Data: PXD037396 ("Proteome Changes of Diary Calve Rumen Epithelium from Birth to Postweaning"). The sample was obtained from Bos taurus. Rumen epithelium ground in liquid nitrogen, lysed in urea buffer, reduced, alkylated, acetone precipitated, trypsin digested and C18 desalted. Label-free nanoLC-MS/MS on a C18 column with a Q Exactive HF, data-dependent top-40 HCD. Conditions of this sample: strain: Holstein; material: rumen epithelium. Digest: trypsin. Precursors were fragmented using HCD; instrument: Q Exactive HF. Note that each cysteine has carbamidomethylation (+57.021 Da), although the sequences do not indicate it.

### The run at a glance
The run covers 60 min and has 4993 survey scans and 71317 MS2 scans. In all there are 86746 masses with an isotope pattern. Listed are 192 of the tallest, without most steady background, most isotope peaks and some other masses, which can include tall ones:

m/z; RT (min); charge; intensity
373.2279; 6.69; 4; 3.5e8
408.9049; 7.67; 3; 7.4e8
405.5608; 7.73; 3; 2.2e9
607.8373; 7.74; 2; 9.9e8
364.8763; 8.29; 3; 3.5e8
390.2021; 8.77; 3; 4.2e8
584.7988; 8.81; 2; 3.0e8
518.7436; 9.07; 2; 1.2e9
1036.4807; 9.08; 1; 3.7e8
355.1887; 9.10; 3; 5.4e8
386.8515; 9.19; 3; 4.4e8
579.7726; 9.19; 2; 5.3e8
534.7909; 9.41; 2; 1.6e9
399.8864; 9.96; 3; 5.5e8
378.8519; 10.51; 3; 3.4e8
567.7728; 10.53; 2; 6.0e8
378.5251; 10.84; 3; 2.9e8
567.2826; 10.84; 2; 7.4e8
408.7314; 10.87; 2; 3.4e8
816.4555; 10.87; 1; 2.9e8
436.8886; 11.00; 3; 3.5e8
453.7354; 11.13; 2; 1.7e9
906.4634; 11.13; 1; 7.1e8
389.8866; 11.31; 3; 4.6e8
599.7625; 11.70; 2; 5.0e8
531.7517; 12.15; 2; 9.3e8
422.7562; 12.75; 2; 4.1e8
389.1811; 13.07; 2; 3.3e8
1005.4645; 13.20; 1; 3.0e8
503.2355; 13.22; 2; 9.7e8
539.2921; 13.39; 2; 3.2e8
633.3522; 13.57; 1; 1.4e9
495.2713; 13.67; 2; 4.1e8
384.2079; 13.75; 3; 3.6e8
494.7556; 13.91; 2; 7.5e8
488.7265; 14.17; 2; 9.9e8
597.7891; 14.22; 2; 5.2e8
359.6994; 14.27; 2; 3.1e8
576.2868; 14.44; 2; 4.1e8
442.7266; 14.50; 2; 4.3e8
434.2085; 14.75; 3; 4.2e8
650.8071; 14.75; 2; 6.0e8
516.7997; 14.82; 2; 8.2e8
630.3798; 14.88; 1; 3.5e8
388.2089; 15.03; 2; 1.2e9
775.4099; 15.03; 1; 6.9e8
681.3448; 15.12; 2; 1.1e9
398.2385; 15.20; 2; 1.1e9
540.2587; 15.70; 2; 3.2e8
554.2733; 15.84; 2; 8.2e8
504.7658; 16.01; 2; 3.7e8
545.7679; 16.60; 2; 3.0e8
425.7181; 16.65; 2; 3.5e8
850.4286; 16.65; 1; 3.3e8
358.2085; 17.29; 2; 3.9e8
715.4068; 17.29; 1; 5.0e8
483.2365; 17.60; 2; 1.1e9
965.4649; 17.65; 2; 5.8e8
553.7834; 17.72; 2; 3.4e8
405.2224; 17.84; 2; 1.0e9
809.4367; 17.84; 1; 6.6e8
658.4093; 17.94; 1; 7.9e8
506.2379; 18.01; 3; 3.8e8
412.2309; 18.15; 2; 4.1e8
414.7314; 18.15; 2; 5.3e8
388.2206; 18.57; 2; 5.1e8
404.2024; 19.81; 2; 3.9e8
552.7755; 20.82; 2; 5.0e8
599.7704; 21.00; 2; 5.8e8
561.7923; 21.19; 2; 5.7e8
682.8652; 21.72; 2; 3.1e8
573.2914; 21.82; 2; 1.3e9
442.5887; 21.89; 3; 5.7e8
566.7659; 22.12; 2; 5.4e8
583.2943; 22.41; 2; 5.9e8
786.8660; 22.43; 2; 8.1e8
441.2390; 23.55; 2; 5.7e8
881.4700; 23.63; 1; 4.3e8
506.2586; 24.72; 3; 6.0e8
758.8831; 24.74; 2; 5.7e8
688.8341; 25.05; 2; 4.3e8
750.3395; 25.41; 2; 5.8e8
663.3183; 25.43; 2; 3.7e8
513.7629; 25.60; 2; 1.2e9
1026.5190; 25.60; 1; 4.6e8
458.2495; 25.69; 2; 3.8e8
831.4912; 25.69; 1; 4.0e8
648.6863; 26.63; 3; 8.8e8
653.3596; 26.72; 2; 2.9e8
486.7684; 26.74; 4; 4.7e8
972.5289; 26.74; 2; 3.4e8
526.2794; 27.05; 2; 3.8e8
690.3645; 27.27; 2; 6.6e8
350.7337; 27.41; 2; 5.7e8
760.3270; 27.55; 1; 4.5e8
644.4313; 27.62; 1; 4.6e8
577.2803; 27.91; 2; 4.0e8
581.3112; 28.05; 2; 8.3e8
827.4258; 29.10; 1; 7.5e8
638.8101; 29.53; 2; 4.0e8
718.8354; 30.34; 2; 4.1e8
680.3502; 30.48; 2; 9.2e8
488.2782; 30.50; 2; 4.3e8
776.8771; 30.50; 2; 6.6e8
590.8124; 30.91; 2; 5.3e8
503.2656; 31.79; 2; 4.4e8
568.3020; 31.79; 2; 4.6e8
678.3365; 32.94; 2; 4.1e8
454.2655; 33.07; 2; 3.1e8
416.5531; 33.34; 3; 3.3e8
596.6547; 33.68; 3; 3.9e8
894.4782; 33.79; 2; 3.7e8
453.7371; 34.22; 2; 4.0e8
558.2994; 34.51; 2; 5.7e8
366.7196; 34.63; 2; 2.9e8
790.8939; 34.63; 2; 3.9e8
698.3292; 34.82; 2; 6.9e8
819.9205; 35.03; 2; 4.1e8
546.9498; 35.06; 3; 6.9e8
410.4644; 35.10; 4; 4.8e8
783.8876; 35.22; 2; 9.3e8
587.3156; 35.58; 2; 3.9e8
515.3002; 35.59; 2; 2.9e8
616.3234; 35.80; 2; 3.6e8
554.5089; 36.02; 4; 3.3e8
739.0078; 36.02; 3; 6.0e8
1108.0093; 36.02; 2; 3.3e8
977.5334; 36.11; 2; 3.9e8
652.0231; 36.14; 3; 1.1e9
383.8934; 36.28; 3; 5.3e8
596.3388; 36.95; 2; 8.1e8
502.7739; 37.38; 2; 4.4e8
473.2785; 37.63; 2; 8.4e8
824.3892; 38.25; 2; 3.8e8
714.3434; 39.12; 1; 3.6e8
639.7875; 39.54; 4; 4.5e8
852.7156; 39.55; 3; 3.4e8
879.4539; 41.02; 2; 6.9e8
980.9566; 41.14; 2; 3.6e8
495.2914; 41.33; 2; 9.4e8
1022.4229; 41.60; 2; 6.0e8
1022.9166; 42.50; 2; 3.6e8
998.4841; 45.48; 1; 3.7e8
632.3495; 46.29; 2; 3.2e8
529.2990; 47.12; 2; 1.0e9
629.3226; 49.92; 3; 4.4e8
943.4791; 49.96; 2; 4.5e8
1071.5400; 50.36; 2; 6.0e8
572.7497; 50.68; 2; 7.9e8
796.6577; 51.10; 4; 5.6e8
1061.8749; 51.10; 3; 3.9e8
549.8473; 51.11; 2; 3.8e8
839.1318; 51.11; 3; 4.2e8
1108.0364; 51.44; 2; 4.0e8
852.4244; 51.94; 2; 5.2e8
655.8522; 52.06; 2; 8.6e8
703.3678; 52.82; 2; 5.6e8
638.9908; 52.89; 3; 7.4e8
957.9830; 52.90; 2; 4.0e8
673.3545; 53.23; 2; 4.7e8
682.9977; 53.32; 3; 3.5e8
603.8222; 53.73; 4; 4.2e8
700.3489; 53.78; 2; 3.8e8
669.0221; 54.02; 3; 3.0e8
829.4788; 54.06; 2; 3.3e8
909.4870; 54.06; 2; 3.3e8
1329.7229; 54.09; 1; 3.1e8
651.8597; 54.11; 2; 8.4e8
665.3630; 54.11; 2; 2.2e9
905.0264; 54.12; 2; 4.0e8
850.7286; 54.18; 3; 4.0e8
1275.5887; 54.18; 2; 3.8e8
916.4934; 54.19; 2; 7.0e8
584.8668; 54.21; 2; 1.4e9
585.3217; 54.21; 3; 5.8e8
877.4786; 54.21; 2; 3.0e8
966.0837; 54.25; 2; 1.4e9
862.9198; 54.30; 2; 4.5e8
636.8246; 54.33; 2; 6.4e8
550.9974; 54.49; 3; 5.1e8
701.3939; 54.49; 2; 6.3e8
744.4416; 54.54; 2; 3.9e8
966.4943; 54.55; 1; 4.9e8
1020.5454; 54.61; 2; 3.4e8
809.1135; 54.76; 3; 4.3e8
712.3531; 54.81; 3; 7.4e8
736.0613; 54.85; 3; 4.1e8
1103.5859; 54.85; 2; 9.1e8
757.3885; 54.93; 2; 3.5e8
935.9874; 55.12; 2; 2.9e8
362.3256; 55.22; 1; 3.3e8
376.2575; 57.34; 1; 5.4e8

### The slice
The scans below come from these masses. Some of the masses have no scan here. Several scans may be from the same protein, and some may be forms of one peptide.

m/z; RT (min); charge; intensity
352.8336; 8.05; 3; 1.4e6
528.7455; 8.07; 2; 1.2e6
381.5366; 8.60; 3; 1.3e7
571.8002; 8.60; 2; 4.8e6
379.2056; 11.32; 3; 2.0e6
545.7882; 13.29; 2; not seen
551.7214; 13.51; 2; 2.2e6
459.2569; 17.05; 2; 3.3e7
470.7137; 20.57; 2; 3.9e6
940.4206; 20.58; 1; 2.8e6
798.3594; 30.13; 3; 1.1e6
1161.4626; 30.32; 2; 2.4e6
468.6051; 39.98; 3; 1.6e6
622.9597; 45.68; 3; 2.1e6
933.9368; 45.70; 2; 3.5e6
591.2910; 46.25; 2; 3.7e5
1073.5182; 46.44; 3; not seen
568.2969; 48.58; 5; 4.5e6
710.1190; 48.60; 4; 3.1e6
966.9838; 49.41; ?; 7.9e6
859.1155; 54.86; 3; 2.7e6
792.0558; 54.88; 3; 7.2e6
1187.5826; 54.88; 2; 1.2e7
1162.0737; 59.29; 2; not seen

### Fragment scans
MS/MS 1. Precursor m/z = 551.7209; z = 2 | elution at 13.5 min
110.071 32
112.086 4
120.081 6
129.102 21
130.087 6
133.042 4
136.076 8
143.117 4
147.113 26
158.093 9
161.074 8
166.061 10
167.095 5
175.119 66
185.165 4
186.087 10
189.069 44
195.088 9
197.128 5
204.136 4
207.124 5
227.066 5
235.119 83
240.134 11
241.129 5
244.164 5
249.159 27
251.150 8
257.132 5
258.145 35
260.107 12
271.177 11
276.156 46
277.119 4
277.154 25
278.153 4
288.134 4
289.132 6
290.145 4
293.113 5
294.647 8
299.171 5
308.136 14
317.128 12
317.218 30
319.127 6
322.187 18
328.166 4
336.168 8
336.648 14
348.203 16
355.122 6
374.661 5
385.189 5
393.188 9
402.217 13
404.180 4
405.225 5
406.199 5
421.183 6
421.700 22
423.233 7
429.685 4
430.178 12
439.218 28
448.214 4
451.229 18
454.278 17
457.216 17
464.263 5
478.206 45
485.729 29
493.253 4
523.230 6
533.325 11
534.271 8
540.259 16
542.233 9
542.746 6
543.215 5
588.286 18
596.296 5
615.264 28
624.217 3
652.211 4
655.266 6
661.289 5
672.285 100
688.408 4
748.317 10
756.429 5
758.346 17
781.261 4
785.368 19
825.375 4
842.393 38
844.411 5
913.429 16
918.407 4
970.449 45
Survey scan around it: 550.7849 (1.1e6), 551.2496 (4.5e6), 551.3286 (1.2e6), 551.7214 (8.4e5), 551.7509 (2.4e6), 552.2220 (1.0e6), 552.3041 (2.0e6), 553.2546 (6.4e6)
Proposed peptide: [Gln->pyro-Glu]-QDQCHEFR
Confidence: secure
Protein: SPINK5 protein (SPINK5, A6QQG1)
Fragment annotation:
* 110.071 = Imm-H
* 112.086 = Imm-R-17
* 120.081 = Imm-F
* 133.042 = Imm-C(cam)
* 158.093 = y1-17
* 175.119 = y1
* 227.066 = b2
* 294.647 = y4^2+
* 322.187 = y2
* 355.122 = b3
* 374.661 = y5^2+
* 429.685 = y6-18^2+
* 430.178 = y6-17^2+
* 451.229 = y3
* 543.215 = precursor-17^2+
* 588.286 = y4
* 624.217 = a5
* 652.211 = b5
* 748.317 = y5
* 781.261 = b6
Further peaks fit a co-eluting peptide: MGAGLGHGMDR (2+, m/z 551.25): b2 189.069, b3 260.107, y2 290.145, b4 317.128, y3 421.183, y4 478.206, y5 615.264, y6 672.285, y7 785.368, y8 842.393, y9 913.429, y10 970.449

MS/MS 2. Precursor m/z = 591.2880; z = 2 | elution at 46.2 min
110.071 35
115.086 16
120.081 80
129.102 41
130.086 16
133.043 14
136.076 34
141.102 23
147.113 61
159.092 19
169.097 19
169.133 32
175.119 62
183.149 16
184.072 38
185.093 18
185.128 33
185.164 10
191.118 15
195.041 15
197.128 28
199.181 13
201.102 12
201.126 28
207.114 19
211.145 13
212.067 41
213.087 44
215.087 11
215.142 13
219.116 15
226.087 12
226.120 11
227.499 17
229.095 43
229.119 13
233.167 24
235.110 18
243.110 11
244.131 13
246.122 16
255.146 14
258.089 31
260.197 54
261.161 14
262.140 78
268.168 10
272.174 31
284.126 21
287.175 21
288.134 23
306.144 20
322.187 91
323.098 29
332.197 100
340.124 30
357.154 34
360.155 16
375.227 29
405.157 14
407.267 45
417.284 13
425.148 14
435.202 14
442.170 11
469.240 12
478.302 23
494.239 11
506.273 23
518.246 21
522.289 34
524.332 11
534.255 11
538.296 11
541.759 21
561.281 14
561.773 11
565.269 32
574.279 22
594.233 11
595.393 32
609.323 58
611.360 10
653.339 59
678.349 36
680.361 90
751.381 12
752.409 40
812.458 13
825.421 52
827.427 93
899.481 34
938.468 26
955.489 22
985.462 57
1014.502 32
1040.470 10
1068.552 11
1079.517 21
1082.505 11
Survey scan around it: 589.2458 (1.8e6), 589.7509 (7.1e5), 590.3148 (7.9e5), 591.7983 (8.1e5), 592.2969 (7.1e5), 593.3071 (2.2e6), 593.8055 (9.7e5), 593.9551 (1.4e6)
Proposed peptide: VPCFLAGDFR
Confidence: secure
Protein: Lactoperoxidase (LPO, P80025)
Fragment annotation:
* 120.081 = Imm-F
* 133.043 = Imm-C(cam)
* 169.133 = a2
* 175.119 = y1
* 197.128 = b2
* 322.187 = y2
* 357.154 = b3
* 494.239 = y4
* 541.759 = y9^2+
* 565.269 = y5
* 678.349 = y6
* 825.421 = y7
* 985.462 = y8
* 1082.505 = y9

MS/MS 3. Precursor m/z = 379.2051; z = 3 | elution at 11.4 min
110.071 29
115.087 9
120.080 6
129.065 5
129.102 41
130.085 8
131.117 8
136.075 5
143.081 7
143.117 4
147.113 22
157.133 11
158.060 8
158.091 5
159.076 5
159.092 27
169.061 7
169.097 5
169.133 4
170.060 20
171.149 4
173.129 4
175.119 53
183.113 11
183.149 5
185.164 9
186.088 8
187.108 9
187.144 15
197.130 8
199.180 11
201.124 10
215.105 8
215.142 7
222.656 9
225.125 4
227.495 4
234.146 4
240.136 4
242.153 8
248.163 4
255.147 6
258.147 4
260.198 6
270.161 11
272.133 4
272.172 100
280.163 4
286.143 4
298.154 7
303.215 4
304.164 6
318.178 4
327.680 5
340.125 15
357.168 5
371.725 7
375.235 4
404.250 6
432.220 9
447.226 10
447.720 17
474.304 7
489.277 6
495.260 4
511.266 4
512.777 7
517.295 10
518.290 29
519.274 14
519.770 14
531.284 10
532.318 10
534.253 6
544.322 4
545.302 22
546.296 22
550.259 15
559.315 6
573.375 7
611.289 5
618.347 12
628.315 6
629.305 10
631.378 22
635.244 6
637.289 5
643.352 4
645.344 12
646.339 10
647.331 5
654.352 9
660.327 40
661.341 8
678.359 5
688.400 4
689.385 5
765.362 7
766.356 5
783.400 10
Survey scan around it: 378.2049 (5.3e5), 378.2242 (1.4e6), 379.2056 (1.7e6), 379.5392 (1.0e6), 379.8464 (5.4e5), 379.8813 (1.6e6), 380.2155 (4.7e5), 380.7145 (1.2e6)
Proposed peptide: unassigned

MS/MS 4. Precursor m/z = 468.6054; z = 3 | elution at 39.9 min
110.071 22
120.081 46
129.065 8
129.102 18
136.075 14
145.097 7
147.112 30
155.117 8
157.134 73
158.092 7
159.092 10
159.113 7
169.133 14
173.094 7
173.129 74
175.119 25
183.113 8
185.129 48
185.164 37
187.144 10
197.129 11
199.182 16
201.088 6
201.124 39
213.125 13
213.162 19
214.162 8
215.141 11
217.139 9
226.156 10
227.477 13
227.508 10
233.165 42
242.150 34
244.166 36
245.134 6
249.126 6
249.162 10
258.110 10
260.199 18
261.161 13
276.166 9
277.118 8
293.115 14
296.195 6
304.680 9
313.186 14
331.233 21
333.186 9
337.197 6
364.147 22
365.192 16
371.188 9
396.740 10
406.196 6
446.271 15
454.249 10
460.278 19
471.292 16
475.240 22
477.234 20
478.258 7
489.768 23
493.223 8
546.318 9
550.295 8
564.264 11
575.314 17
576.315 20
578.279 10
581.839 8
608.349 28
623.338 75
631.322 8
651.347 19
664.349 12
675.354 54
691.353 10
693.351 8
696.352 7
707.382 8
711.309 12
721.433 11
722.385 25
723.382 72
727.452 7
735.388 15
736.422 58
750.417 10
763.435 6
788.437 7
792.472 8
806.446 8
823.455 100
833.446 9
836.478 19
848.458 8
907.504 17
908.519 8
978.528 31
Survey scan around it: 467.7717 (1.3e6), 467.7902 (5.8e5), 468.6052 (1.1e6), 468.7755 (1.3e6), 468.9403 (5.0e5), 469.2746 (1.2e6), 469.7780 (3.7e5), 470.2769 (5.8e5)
Proposed peptide: GAIAIADAIHGGLPK
Confidence: secure
Protein: Ran GTPase-activating protein 1 (RANGAP1, A0A3Q1NF03)
Fragment annotation:
* 110.071 = Imm-H
* 129.065 = b2
* 129.102 = y1-18
* 147.112 = y1
* 226.156 = y2-18
* 242.150 = b3
* 244.166 = y2
* 304.680 = y6^2+
* 313.186 = b4
* 396.740 = y8^2+
* 454.249 = y9^2+
* 471.292 = y5
* 489.768 = y10^2+
* 546.318 = y11^2+
* 581.839 = y12^2+
* 608.349 = y6
* 721.433 = y7
* 792.472 = y8
* 907.504 = y9
* 978.528 = y10
Further peaks fit a co-eluting peptide: LSIYEALK (2+, m/z 468.77): b2 201.124, y2 260.199, y3 331.233, y4 460.278, y5 623.338, y6 736.422, y7 823.455

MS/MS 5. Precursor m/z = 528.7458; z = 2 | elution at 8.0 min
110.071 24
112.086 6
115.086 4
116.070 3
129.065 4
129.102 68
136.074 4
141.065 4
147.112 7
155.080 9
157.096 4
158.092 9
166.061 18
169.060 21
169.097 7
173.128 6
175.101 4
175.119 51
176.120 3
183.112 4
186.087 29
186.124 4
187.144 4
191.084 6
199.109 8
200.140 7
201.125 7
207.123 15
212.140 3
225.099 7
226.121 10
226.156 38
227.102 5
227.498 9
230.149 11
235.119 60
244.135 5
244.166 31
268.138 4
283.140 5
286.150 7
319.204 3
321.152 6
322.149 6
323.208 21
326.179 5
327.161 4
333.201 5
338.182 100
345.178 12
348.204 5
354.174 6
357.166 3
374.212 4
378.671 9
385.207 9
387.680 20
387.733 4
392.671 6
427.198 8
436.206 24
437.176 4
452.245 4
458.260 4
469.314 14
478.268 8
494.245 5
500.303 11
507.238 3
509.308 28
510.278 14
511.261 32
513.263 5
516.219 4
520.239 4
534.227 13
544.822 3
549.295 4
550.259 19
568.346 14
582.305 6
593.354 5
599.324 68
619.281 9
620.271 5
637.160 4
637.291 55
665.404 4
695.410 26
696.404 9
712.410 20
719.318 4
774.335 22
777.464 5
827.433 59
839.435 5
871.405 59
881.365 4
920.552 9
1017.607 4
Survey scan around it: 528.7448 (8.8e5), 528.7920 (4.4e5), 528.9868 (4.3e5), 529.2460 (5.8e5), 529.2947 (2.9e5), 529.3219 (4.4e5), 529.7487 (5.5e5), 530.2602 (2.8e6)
Proposed peptide: GQPHSPDYR
Confidence: secure
Protein: inorganic diphosphatase (PPA2, A0A3Q1LXA8)
Fragment annotation:
* 110.071 = Imm-H
* 112.086 = Imm-R-17
* 136.074 = Imm-Y
* 158.092 = a2
* 169.060 = b2-17
* 175.119 = y1
* 186.087 = b2
* 283.140 = b3
* 321.152 = y2-17
* 322.149 = internal PHS
* 338.182 = y2
* 378.671 = y6-18^2+
* 387.680 = y6^2+
* 427.198 = y7-18^2+
* 436.206 = y7^2+
* 437.176 = internal HSPD
* 534.227 = internal PHSPD
* 550.259 = y4
* 619.281 = y5-18
* 620.271 = y5-17
* 637.291 = y5
* 871.405 = y7

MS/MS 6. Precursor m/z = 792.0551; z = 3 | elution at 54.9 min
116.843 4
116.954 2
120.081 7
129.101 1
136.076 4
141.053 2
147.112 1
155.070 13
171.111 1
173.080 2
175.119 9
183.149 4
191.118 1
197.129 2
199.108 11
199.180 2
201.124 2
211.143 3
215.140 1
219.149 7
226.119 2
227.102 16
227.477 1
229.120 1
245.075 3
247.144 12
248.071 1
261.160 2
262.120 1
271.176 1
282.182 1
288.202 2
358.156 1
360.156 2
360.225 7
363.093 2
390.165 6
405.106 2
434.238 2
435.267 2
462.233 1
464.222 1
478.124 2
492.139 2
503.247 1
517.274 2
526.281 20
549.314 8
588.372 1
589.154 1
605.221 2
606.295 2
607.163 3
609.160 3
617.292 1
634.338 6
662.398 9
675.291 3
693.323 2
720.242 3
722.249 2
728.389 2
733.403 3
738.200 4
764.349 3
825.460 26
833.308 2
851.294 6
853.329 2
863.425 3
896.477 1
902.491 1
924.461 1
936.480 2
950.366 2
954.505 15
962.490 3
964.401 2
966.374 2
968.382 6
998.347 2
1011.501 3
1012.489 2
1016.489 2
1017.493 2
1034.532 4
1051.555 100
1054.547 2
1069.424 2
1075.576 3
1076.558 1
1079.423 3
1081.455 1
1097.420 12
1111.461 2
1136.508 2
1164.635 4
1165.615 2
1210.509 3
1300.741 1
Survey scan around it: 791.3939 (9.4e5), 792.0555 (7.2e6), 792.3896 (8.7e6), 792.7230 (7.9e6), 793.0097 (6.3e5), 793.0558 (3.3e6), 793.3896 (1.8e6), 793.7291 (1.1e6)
Proposed peptide: VFIMDSCDELIPEYLNFIR
Confidence: secure
Protein: Heat shock protein HSP 90-beta (HSP90AB1, Q76LV1)
Fragment annotation:
* 120.081 = Imm-F
* 136.076 = Imm-Y
* 175.119 = y1
* 183.149 = internal IP-28
* 199.108 = internal PE-28
* 211.143 = internal IP
* 219.149 = a2
* 227.102 = internal PE
* 245.075 = internal DE
* 247.144 = b2
* 248.071 = internal SC
* 261.160 = internal FI
* 262.120 = internal NF
* 271.176 = y2-17
* 288.202 = y2
* 360.156 = internal IMD
* 360.225 = b3
* 363.093 = internal DSC
* 390.165 = internal PEY
* 405.106 = internal CDE
* 435.267 = y3
* 478.124 = internal DSCD
* 492.139 = internal SCDE
* 503.247 = internal IPEY
* 517.274 = y8-18^2+
* 526.281 = y8^2+
* 549.314 = y4
* 606.295 = b5
* 617.292 = internal PEYLN
* 662.398 = y5
* 693.323 = b6
* 825.460 = y6
* 936.480 = y7-18
* 950.366 = b8-18
* 954.505 = y7
* 968.382 = b8
* 1034.532 = y8-17
* 1051.555 = y8
* 1069.424 = a9
* 1079.423 = b9-18
* 1097.420 = b9
* 1164.635 = y9
* 1210.509 = b10
Further peaks fit a co-eluting peptide: VPTAHLEDVLPLAEDITTILSK (3+, m/z 792.44): y1 147.112, b2 197.129, b8 863.425, b9 962.490, b10 1075.576, y12 1300.741

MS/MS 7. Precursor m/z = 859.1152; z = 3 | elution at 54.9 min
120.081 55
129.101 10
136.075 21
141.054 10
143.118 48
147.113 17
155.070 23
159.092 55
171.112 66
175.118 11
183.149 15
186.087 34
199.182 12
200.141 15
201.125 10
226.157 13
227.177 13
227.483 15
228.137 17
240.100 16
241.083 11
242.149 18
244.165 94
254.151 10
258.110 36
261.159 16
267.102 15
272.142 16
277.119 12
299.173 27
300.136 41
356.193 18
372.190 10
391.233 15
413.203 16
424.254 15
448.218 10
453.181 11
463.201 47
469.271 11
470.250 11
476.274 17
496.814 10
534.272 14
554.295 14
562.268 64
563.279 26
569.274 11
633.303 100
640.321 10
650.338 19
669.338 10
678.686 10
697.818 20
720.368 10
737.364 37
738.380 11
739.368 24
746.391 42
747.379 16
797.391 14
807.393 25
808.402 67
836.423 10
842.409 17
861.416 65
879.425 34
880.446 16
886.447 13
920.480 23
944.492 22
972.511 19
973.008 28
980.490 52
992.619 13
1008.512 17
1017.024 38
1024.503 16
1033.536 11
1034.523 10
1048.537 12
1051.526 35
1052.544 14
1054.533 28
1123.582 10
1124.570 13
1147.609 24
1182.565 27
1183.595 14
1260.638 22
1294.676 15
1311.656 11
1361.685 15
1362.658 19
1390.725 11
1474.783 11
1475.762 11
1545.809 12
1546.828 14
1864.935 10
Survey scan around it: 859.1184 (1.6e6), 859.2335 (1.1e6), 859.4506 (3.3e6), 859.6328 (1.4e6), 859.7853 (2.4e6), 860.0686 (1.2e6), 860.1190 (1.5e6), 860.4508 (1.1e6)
Proposed peptide: AVANLYGPLMALTHVVQQDYFPK
Confidence: secure
Protein: Ran GTPase-activating protein 1 (RANGAP1, A0A3Q1NF03)
Fragment annotation:
* 120.081 = Imm-F
* 129.101 = y1-18
* 136.075 = Imm-Y
* 143.118 = a2
* 147.113 = y1
* 171.112 = b2
* 226.157 = y2-18
* 242.149 = b3
* 244.165 = y2
* 299.173 = internal ANL
* 356.193 = b4
* 391.233 = y3
* 448.218 = internal NLYG
* 469.271 = b5
* 554.295 = y4
* 797.391 = y6
* 972.511 = y17^2+
* 973.008 = y17^2+ isotope
* 1024.503 = y8
* 1123.582 = y9
* 1260.638 = y10
* 1361.685 = y11
* 1474.783 = y12
* 1545.809 = y13

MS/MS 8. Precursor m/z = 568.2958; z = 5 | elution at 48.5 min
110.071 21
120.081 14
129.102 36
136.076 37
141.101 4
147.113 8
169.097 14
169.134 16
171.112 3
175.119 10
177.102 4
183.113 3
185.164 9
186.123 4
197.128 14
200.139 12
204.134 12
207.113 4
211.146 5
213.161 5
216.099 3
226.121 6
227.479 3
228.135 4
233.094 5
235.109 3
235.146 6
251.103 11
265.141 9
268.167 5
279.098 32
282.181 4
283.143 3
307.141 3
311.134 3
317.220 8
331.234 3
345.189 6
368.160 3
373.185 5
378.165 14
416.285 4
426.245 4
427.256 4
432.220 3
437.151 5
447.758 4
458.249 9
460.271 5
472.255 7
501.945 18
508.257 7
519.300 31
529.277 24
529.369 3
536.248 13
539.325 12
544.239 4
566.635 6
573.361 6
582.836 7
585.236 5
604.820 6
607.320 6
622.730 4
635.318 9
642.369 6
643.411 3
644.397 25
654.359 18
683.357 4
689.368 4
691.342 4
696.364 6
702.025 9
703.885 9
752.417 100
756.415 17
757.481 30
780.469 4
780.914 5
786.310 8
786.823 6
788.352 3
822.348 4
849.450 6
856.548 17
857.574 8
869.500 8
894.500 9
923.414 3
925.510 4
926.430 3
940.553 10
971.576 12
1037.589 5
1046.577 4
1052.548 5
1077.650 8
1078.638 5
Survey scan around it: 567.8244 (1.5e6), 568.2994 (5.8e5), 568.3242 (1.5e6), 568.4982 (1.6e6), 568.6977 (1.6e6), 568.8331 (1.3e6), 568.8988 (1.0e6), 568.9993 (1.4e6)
Proposed peptide: VPAGFYVGSYVHGAMHSPSLHNLVLGK
Confidence: secure
Protein: Elongation factor Ts, mitochondrial (TSFM, P43896)
Fragment annotation:
* 110.071 = Imm-H
* 120.081 = Imm-F
* 129.102 = y1-18
* 136.076 = Imm-Y
* 147.113 = y1
* 169.134 = a2
* 186.123 = y2-18
* 197.128 = b2
* 204.134 = y2
* 268.167 = b3
* 317.220 = y3
* 368.160 = internal GFY
* 373.185 = internal PAGF
* 416.285 = y4
* 472.255 = b5
* 501.945 = y14^3+
* 529.369 = y5
* 536.248 = internal PAGFY
* 539.325 = y10^2+
* 566.635 = y16^3+
* 582.836 = y11^2+
* 607.320 = a6
* 635.318 = b6
* 642.369 = y12-18^2+
* 643.411 = y6
* 702.025 = y20^3+
* 752.417 = y14^2+
* 780.469 = y7
* 780.914 = y15^2+
* 849.450 = y16^2+
* 1052.548 = y20^2+
* 1077.650 = y10

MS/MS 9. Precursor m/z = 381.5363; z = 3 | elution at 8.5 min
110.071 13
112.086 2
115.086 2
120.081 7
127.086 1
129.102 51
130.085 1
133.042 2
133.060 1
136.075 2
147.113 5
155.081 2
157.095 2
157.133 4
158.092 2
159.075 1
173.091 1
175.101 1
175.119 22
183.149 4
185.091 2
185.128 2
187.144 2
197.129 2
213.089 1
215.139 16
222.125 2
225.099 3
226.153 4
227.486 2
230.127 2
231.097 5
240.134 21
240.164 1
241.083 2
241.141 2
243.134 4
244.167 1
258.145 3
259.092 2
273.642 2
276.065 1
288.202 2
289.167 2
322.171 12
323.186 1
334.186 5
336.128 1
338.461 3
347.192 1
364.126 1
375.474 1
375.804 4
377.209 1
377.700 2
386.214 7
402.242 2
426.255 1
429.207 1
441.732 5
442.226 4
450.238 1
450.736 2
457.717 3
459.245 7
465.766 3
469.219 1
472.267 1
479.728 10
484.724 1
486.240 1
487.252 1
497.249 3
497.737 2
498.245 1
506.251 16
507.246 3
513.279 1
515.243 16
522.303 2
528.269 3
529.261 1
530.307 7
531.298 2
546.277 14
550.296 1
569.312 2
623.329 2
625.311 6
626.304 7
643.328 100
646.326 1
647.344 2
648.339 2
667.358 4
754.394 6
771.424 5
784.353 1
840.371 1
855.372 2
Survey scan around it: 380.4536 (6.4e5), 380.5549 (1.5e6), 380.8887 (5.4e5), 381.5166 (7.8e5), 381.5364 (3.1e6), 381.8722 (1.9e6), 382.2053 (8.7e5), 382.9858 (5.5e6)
Proposed peptide: LEEKPSHFR
Confidence: secure
Protein: SPINK5 protein (SPINK5, A6QQG1)
Fragment annotation:
* 110.071 = Imm-H
* 112.086 = Imm-R-17
* 120.081 = Imm-F
* 157.095 = internal PS-28
* 158.092 = y1-17
* 175.119 = y1
* 185.091 = internal PS
* 215.139 = a2
* 225.099 = internal SH
* 226.153 = internal KP
* 230.127 = y3^2+
* 231.097 = internal EE-28
* 240.134 = internal EK-18
* 241.083 = internal EE-18
* 243.134 = b2
* 258.145 = internal EK
* 259.092 = internal EE
* 273.642 = y4^2+
* 322.171 = y5^2+
* 377.209 = y6-18^2+
* 377.700 = y6-17^2+
* 386.214 = y6^2+
* 441.732 = y7-18^2+
* 442.226 = internal EKPS
* 450.736 = y7^2+
* 459.245 = y3
* 469.219 = internal PSHF
* 506.251 = y8-18^2+
* 528.269 = y4-18
* 546.277 = y4
* 626.304 = y5-17
* 643.328 = y5
* 754.394 = y6-17
* 771.424 = y6

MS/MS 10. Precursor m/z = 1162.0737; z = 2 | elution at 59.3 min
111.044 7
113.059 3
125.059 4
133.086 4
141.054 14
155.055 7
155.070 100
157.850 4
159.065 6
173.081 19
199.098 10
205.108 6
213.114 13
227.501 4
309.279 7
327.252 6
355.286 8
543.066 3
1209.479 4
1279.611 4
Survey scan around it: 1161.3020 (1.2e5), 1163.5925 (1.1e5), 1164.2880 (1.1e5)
Proposed peptide: no reliable match

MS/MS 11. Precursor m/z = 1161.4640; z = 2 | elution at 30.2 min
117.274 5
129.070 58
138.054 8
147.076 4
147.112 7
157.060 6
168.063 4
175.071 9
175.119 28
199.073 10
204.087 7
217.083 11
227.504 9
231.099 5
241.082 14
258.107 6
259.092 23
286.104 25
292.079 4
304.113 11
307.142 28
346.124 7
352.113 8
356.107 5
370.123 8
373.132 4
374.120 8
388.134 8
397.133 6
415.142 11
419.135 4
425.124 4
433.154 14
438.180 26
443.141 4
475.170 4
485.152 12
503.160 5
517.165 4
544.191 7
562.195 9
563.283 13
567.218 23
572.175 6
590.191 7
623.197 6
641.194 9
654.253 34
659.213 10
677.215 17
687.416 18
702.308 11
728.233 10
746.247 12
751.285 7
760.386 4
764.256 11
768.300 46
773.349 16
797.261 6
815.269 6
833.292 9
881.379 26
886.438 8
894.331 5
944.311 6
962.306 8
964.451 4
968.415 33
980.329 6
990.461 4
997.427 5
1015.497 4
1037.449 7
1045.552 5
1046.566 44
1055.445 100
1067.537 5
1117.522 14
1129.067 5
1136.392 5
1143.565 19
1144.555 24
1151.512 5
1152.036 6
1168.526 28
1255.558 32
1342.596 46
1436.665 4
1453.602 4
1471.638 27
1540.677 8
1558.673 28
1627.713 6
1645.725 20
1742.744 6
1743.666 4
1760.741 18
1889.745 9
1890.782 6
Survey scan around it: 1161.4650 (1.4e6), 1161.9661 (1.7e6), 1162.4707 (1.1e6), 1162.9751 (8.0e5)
Proposed peptide: SSEEEDSSESSISSLNSEMCK
Confidence: secure
Protein: SPINK5 protein (SPINK5, A6QQG1)
Fragment annotation:
* 147.076 = a2
* 147.112 = y1
* 157.060 = b2-18
* 175.071 = b2
* 217.083 = internal SE
* 231.099 = internal EE-28
* 241.082 = internal EE-18
* 259.092 = internal EE
* 286.104 = b3-18
* 292.079 = internal MC
* 304.113 = b3
* 307.142 = y2
* 346.124 = internal SEE
* 356.107 = internal EED-18
* 370.123 = internal EEE-18
* 374.120 = internal EED
* 388.134 = internal EEE
* 415.142 = b4-18
* 433.154 = b4
* 438.180 = y3
* 503.160 = internal EEED
* 544.191 = b5-18
* 562.195 = b5
* 567.218 = y4
* 654.253 = y5
* 659.213 = b6-18
* 677.215 = b6
* 746.247 = b7-18
* 764.256 = b7
* 768.300 = y6
* 881.379 = y7
* 962.306 = b9-18
* 968.415 = y8
* 980.329 = b9
* 1037.449 = y9-18
* 1055.445 = y9
* 1136.392 = b11-18
* 1151.512 = y10-17
* 1168.526 = y10
* 1255.558 = y11
* 1342.596 = y12
* 1453.602 = y13-18
* 1471.638 = y13
* 1540.677 = y14-18
* 1558.673 = y14
* 1627.713 = y15-18
* 1760.741 = y16
* 1889.745 = y17

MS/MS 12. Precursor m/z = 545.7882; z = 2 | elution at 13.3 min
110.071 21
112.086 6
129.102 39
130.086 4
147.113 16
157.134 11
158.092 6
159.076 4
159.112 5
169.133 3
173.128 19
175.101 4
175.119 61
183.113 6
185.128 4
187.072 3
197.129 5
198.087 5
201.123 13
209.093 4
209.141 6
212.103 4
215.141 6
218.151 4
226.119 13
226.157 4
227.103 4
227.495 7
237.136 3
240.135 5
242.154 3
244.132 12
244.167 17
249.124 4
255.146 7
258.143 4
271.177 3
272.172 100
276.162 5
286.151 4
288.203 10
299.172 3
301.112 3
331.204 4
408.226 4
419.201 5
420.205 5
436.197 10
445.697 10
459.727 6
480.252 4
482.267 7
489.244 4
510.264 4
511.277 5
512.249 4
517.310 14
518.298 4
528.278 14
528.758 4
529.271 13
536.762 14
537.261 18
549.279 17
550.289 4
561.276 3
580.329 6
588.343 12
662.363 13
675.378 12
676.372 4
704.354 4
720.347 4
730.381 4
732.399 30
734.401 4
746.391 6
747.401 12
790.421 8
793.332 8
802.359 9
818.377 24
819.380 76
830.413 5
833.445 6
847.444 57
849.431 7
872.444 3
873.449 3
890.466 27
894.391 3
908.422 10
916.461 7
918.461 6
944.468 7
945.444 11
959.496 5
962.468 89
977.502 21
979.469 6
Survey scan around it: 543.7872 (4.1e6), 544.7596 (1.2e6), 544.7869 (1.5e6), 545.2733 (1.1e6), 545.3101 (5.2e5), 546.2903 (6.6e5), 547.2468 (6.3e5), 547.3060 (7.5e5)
Proposed peptide: KN[Deamidated]GQLLCTR
Confidence: secure
Protein: SPINK5 protein (SPINK5, A6QQG1)
Fragment annotation:
* 112.086 = Imm-R-17
* 158.092 = y1-17
* 175.119 = y1
* 226.119 = b2-18
* 227.103 = b2-17
* 244.132 = b2
* 276.162 = y2
* 299.172 = internal GQL
* 301.112 = internal N[Deamidated]GQ
* 436.197 = y3
* 549.279 = y4
* 662.363 = y5
* 790.421 = y6
* 830.413 = y7-17
* 847.444 = y7
* 916.461 = b8
* 944.468 = y8-18
* 945.444 = y8-17
* 962.468 = y8

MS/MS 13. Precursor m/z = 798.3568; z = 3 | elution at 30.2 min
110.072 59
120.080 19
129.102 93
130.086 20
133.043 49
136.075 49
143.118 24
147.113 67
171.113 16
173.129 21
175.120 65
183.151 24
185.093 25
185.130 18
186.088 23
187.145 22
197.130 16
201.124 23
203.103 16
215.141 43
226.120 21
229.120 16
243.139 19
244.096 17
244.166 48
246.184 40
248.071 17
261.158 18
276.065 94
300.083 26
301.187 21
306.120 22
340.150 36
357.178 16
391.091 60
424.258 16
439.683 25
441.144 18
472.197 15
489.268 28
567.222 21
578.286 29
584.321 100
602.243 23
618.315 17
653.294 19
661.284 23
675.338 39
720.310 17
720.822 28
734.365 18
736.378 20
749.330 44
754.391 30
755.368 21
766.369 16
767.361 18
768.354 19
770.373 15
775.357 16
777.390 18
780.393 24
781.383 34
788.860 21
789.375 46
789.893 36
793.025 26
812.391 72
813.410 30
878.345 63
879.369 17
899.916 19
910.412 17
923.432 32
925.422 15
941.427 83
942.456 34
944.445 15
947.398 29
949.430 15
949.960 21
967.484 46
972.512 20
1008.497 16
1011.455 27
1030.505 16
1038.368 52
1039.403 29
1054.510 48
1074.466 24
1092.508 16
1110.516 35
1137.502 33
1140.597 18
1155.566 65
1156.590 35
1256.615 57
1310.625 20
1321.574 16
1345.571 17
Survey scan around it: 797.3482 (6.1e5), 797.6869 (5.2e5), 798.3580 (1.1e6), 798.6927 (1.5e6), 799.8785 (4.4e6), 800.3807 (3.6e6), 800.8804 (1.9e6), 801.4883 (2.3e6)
Proposed peptide: KNEDDFECVTTLEGHENEVK
Confidence: secure
Protein: Probable cytosolic iron-sulfur protein assembly protein CIAO1 (CIAO1, Q32PJ6)
Fragment annotation:
* 110.072 = Imm-H
* 120.080 = Imm-F
* 129.102 = y1-18
* 130.086 = y1-17
* 133.043 = Imm-C(cam)
* 147.113 = y1
* 226.120 = b2-17
* 246.184 = y2
* 439.683 = b7^2+
* 489.268 = y4
* 578.286 = y10^2+
* 602.243 = b5
* 618.315 = y5
* 661.284 = b11-18^2+
* 755.368 = y6
* 812.391 = y7
* 878.345 = b7
* 879.369 = b15-18^2+
* 923.432 = y8-18
* 941.427 = y8
* 1011.455 = y17^2+
* 1038.368 = b8
* 1054.510 = y9
* 1074.466 = b18^2+
* 1155.566 = y10
* 1256.615 = y11

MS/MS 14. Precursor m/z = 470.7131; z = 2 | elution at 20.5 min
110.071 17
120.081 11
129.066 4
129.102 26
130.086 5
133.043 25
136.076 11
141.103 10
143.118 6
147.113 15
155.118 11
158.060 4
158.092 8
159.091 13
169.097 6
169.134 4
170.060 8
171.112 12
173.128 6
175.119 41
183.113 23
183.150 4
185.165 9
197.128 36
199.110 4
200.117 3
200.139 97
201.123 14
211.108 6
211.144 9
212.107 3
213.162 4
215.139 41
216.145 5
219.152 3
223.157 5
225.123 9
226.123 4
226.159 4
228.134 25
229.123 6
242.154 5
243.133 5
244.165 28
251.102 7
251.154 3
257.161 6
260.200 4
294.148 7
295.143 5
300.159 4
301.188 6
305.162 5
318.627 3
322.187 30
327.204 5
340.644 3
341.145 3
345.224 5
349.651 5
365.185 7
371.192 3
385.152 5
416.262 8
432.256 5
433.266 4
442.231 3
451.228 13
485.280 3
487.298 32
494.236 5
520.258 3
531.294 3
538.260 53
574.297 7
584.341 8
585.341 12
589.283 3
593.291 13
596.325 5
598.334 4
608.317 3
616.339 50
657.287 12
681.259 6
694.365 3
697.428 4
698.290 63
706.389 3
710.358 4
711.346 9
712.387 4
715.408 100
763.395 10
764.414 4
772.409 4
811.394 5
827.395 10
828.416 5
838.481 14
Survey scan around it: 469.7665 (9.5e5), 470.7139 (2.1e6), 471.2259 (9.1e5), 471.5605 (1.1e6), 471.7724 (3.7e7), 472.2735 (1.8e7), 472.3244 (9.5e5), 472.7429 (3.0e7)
Proposed peptide: ELCSEFR
Confidence: probable
Protein: SPINK5 protein (SPINK5, A6QQG1)
Fragment annotation:
* 120.081 = Imm-F
* 133.043 = Imm-C(cam)
* 158.092 = y1-17
* 175.119 = y1
* 215.139 = a2
* 225.123 = b2-18
* 243.133 = b2
* 305.162 = y2-17
* 322.187 = y2
* 340.644 = y5-18^2+
* 349.651 = y5^2+
* 385.152 = b3-18
* 451.228 = y3
* 538.260 = y4
* 681.259 = y5-17
* 698.290 = y5

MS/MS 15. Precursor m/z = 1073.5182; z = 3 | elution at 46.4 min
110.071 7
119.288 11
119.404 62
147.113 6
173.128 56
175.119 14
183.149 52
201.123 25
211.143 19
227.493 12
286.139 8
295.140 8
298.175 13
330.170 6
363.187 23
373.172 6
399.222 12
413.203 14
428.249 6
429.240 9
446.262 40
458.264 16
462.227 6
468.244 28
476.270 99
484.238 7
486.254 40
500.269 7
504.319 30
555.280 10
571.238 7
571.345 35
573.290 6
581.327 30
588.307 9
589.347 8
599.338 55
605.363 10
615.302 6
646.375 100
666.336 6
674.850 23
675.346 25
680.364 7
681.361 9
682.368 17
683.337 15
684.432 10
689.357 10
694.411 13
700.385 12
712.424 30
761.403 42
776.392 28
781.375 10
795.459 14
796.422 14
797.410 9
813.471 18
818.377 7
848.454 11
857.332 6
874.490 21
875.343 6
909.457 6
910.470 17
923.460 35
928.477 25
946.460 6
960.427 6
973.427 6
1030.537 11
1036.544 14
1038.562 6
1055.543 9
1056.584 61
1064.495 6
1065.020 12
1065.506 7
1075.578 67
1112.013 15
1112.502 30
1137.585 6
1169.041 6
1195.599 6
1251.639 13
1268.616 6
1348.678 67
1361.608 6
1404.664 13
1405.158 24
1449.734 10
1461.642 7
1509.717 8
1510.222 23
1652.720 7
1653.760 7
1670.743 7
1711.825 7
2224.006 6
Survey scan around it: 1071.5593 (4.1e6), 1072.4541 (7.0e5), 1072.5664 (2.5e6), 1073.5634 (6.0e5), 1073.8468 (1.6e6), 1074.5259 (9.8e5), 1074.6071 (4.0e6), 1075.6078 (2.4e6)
Proposed peptide: TVPISDAAQLPHDYCTTPGGTLFSTTPGGTR
Confidence: probable
Protein: Eukaryotic translation initiation factor 4E binding protein 2 (EIF4EBP2, A0ABI0P1J4)
Fragment annotation:
* 110.071 = Imm-H
* 173.128 = a2
* 175.119 = y1
* 201.123 = b2
* 298.175 = b3
* 413.203 = internal PISD
* 462.227 = y9^2+
* 484.238 = internal PISDA
* 555.280 = internal PISDAA
* 588.307 = y6
* 666.336 = b7-18
* 674.850 = y14^2+
* 675.346 = y14^2+ isotope
* 689.357 = y7
* 776.392 = y8
* 923.460 = y9
* 1036.544 = y10
* 1075.578 = b11-18
* 1112.013 = y21^2+
* 1137.585 = y11
* 1251.639 = y13
* 1348.678 = y14
* 1404.664 = y27^2+
* 1405.158 = y27^2+ isotope
* 1449.734 = y15
* 1509.717 = y29^2+
* 1510.222 = y29^2+ isotope

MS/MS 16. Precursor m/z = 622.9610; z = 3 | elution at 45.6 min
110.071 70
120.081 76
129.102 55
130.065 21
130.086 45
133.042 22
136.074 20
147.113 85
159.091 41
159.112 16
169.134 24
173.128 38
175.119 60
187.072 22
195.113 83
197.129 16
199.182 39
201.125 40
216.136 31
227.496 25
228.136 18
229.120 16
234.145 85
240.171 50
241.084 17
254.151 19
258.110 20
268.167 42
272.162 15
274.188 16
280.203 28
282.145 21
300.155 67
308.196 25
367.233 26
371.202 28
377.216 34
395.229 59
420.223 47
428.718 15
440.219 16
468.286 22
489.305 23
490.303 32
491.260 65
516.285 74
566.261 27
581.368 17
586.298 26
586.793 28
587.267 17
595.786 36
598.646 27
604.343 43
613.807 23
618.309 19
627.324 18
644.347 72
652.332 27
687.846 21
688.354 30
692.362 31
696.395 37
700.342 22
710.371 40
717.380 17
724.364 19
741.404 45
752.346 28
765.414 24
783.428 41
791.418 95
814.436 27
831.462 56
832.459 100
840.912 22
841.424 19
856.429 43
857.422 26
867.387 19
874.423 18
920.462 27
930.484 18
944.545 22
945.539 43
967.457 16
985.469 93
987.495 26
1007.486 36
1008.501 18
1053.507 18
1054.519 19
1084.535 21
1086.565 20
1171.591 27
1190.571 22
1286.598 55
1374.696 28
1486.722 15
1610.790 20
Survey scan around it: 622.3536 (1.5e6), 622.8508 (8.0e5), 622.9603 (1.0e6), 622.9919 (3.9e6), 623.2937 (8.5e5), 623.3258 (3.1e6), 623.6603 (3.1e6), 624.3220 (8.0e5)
Proposed peptide: ETVQELCSEFQNQVR
Confidence: secure
Protein: SPINK5 protein (SPINK5, A6QQG1)
Fragment annotation:
* 120.081 = Imm-F
* 133.042 = Imm-C(cam)
* 175.119 = y1
* 274.188 = y2
* 440.219 = b4-18
* 516.285 = y4
* 587.267 = b5
* 627.324 = y5-17
* 644.347 = y5
* 700.342 = b6
* 791.418 = y6
* 920.462 = y7
* 1007.486 = y8

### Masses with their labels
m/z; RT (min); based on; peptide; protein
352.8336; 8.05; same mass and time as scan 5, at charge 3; GQPHSPDYR; PPA2
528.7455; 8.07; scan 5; GQPHSPDYR; PPA2
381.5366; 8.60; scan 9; LEEKPSHFR; SPINK5
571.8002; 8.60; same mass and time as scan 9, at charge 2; LEEKPSHFR; SPINK5
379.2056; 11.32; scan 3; no label; -
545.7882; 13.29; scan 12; KN[Deamidated]GQLLCTR; SPINK5
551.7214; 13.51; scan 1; [Gln->pyro-Glu]-QDQCHEFR; SPINK5
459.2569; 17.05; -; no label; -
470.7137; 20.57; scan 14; ELCSEFR; SPINK5
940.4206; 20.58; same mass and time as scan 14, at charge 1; ELCSEFR; SPINK5
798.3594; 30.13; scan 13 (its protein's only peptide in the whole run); KNEDDFECVTTLEGHENEVK; CIAO1 (rests on one peptide)
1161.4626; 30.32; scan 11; SSEEEDSSESSISSLNSEMCK; SPINK5
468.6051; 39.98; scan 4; GAIAIADAIHGGLPK; RANGAP1
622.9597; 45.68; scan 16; ETVQELCSEFQNQVR; SPINK5
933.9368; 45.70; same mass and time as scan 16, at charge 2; ETVQELCSEFQNQVR; SPINK5
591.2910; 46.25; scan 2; VPCFLAGDFR; LPO
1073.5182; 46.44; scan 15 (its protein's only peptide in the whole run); TVPISDAAQLPHDYCTTPGGTLFSTTPGGTR; EIF4EBP2 (rests on one peptide)
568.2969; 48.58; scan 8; VPAGFYVGSYVHGAMHSPSLHNLVLGK; TSFM
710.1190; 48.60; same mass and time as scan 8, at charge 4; VPAGFYVGSYVHGAMHSPSLHNLVLGK; TSFM
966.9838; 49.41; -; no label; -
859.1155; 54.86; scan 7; AVANLYGPLMALTHVVQQDYFPK; RANGAP1
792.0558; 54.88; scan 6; VFIMDSCDELIPEYLNFIR; HSP90AB1
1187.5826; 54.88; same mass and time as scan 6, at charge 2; VFIMDSCDELIPEYLNFIR; HSP90AB1
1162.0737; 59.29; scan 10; no label; -

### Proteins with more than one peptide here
- Scans 1, 9, 11, 12, 14 and 16: 6 peptides of SPINK5 protein (SPINK5, A6QQG1). These scans cover residues 380-388, 429-435, 497-511, 846-853 and 996-1025 of its 1091 residues.
- Scans 4 and 7: 2 peptides of Ran GTPase-activating protein 1 (RANGAP1, A0A3Q1NF03). These scans cover residues 312-326 and 561-583 of its 617 residues.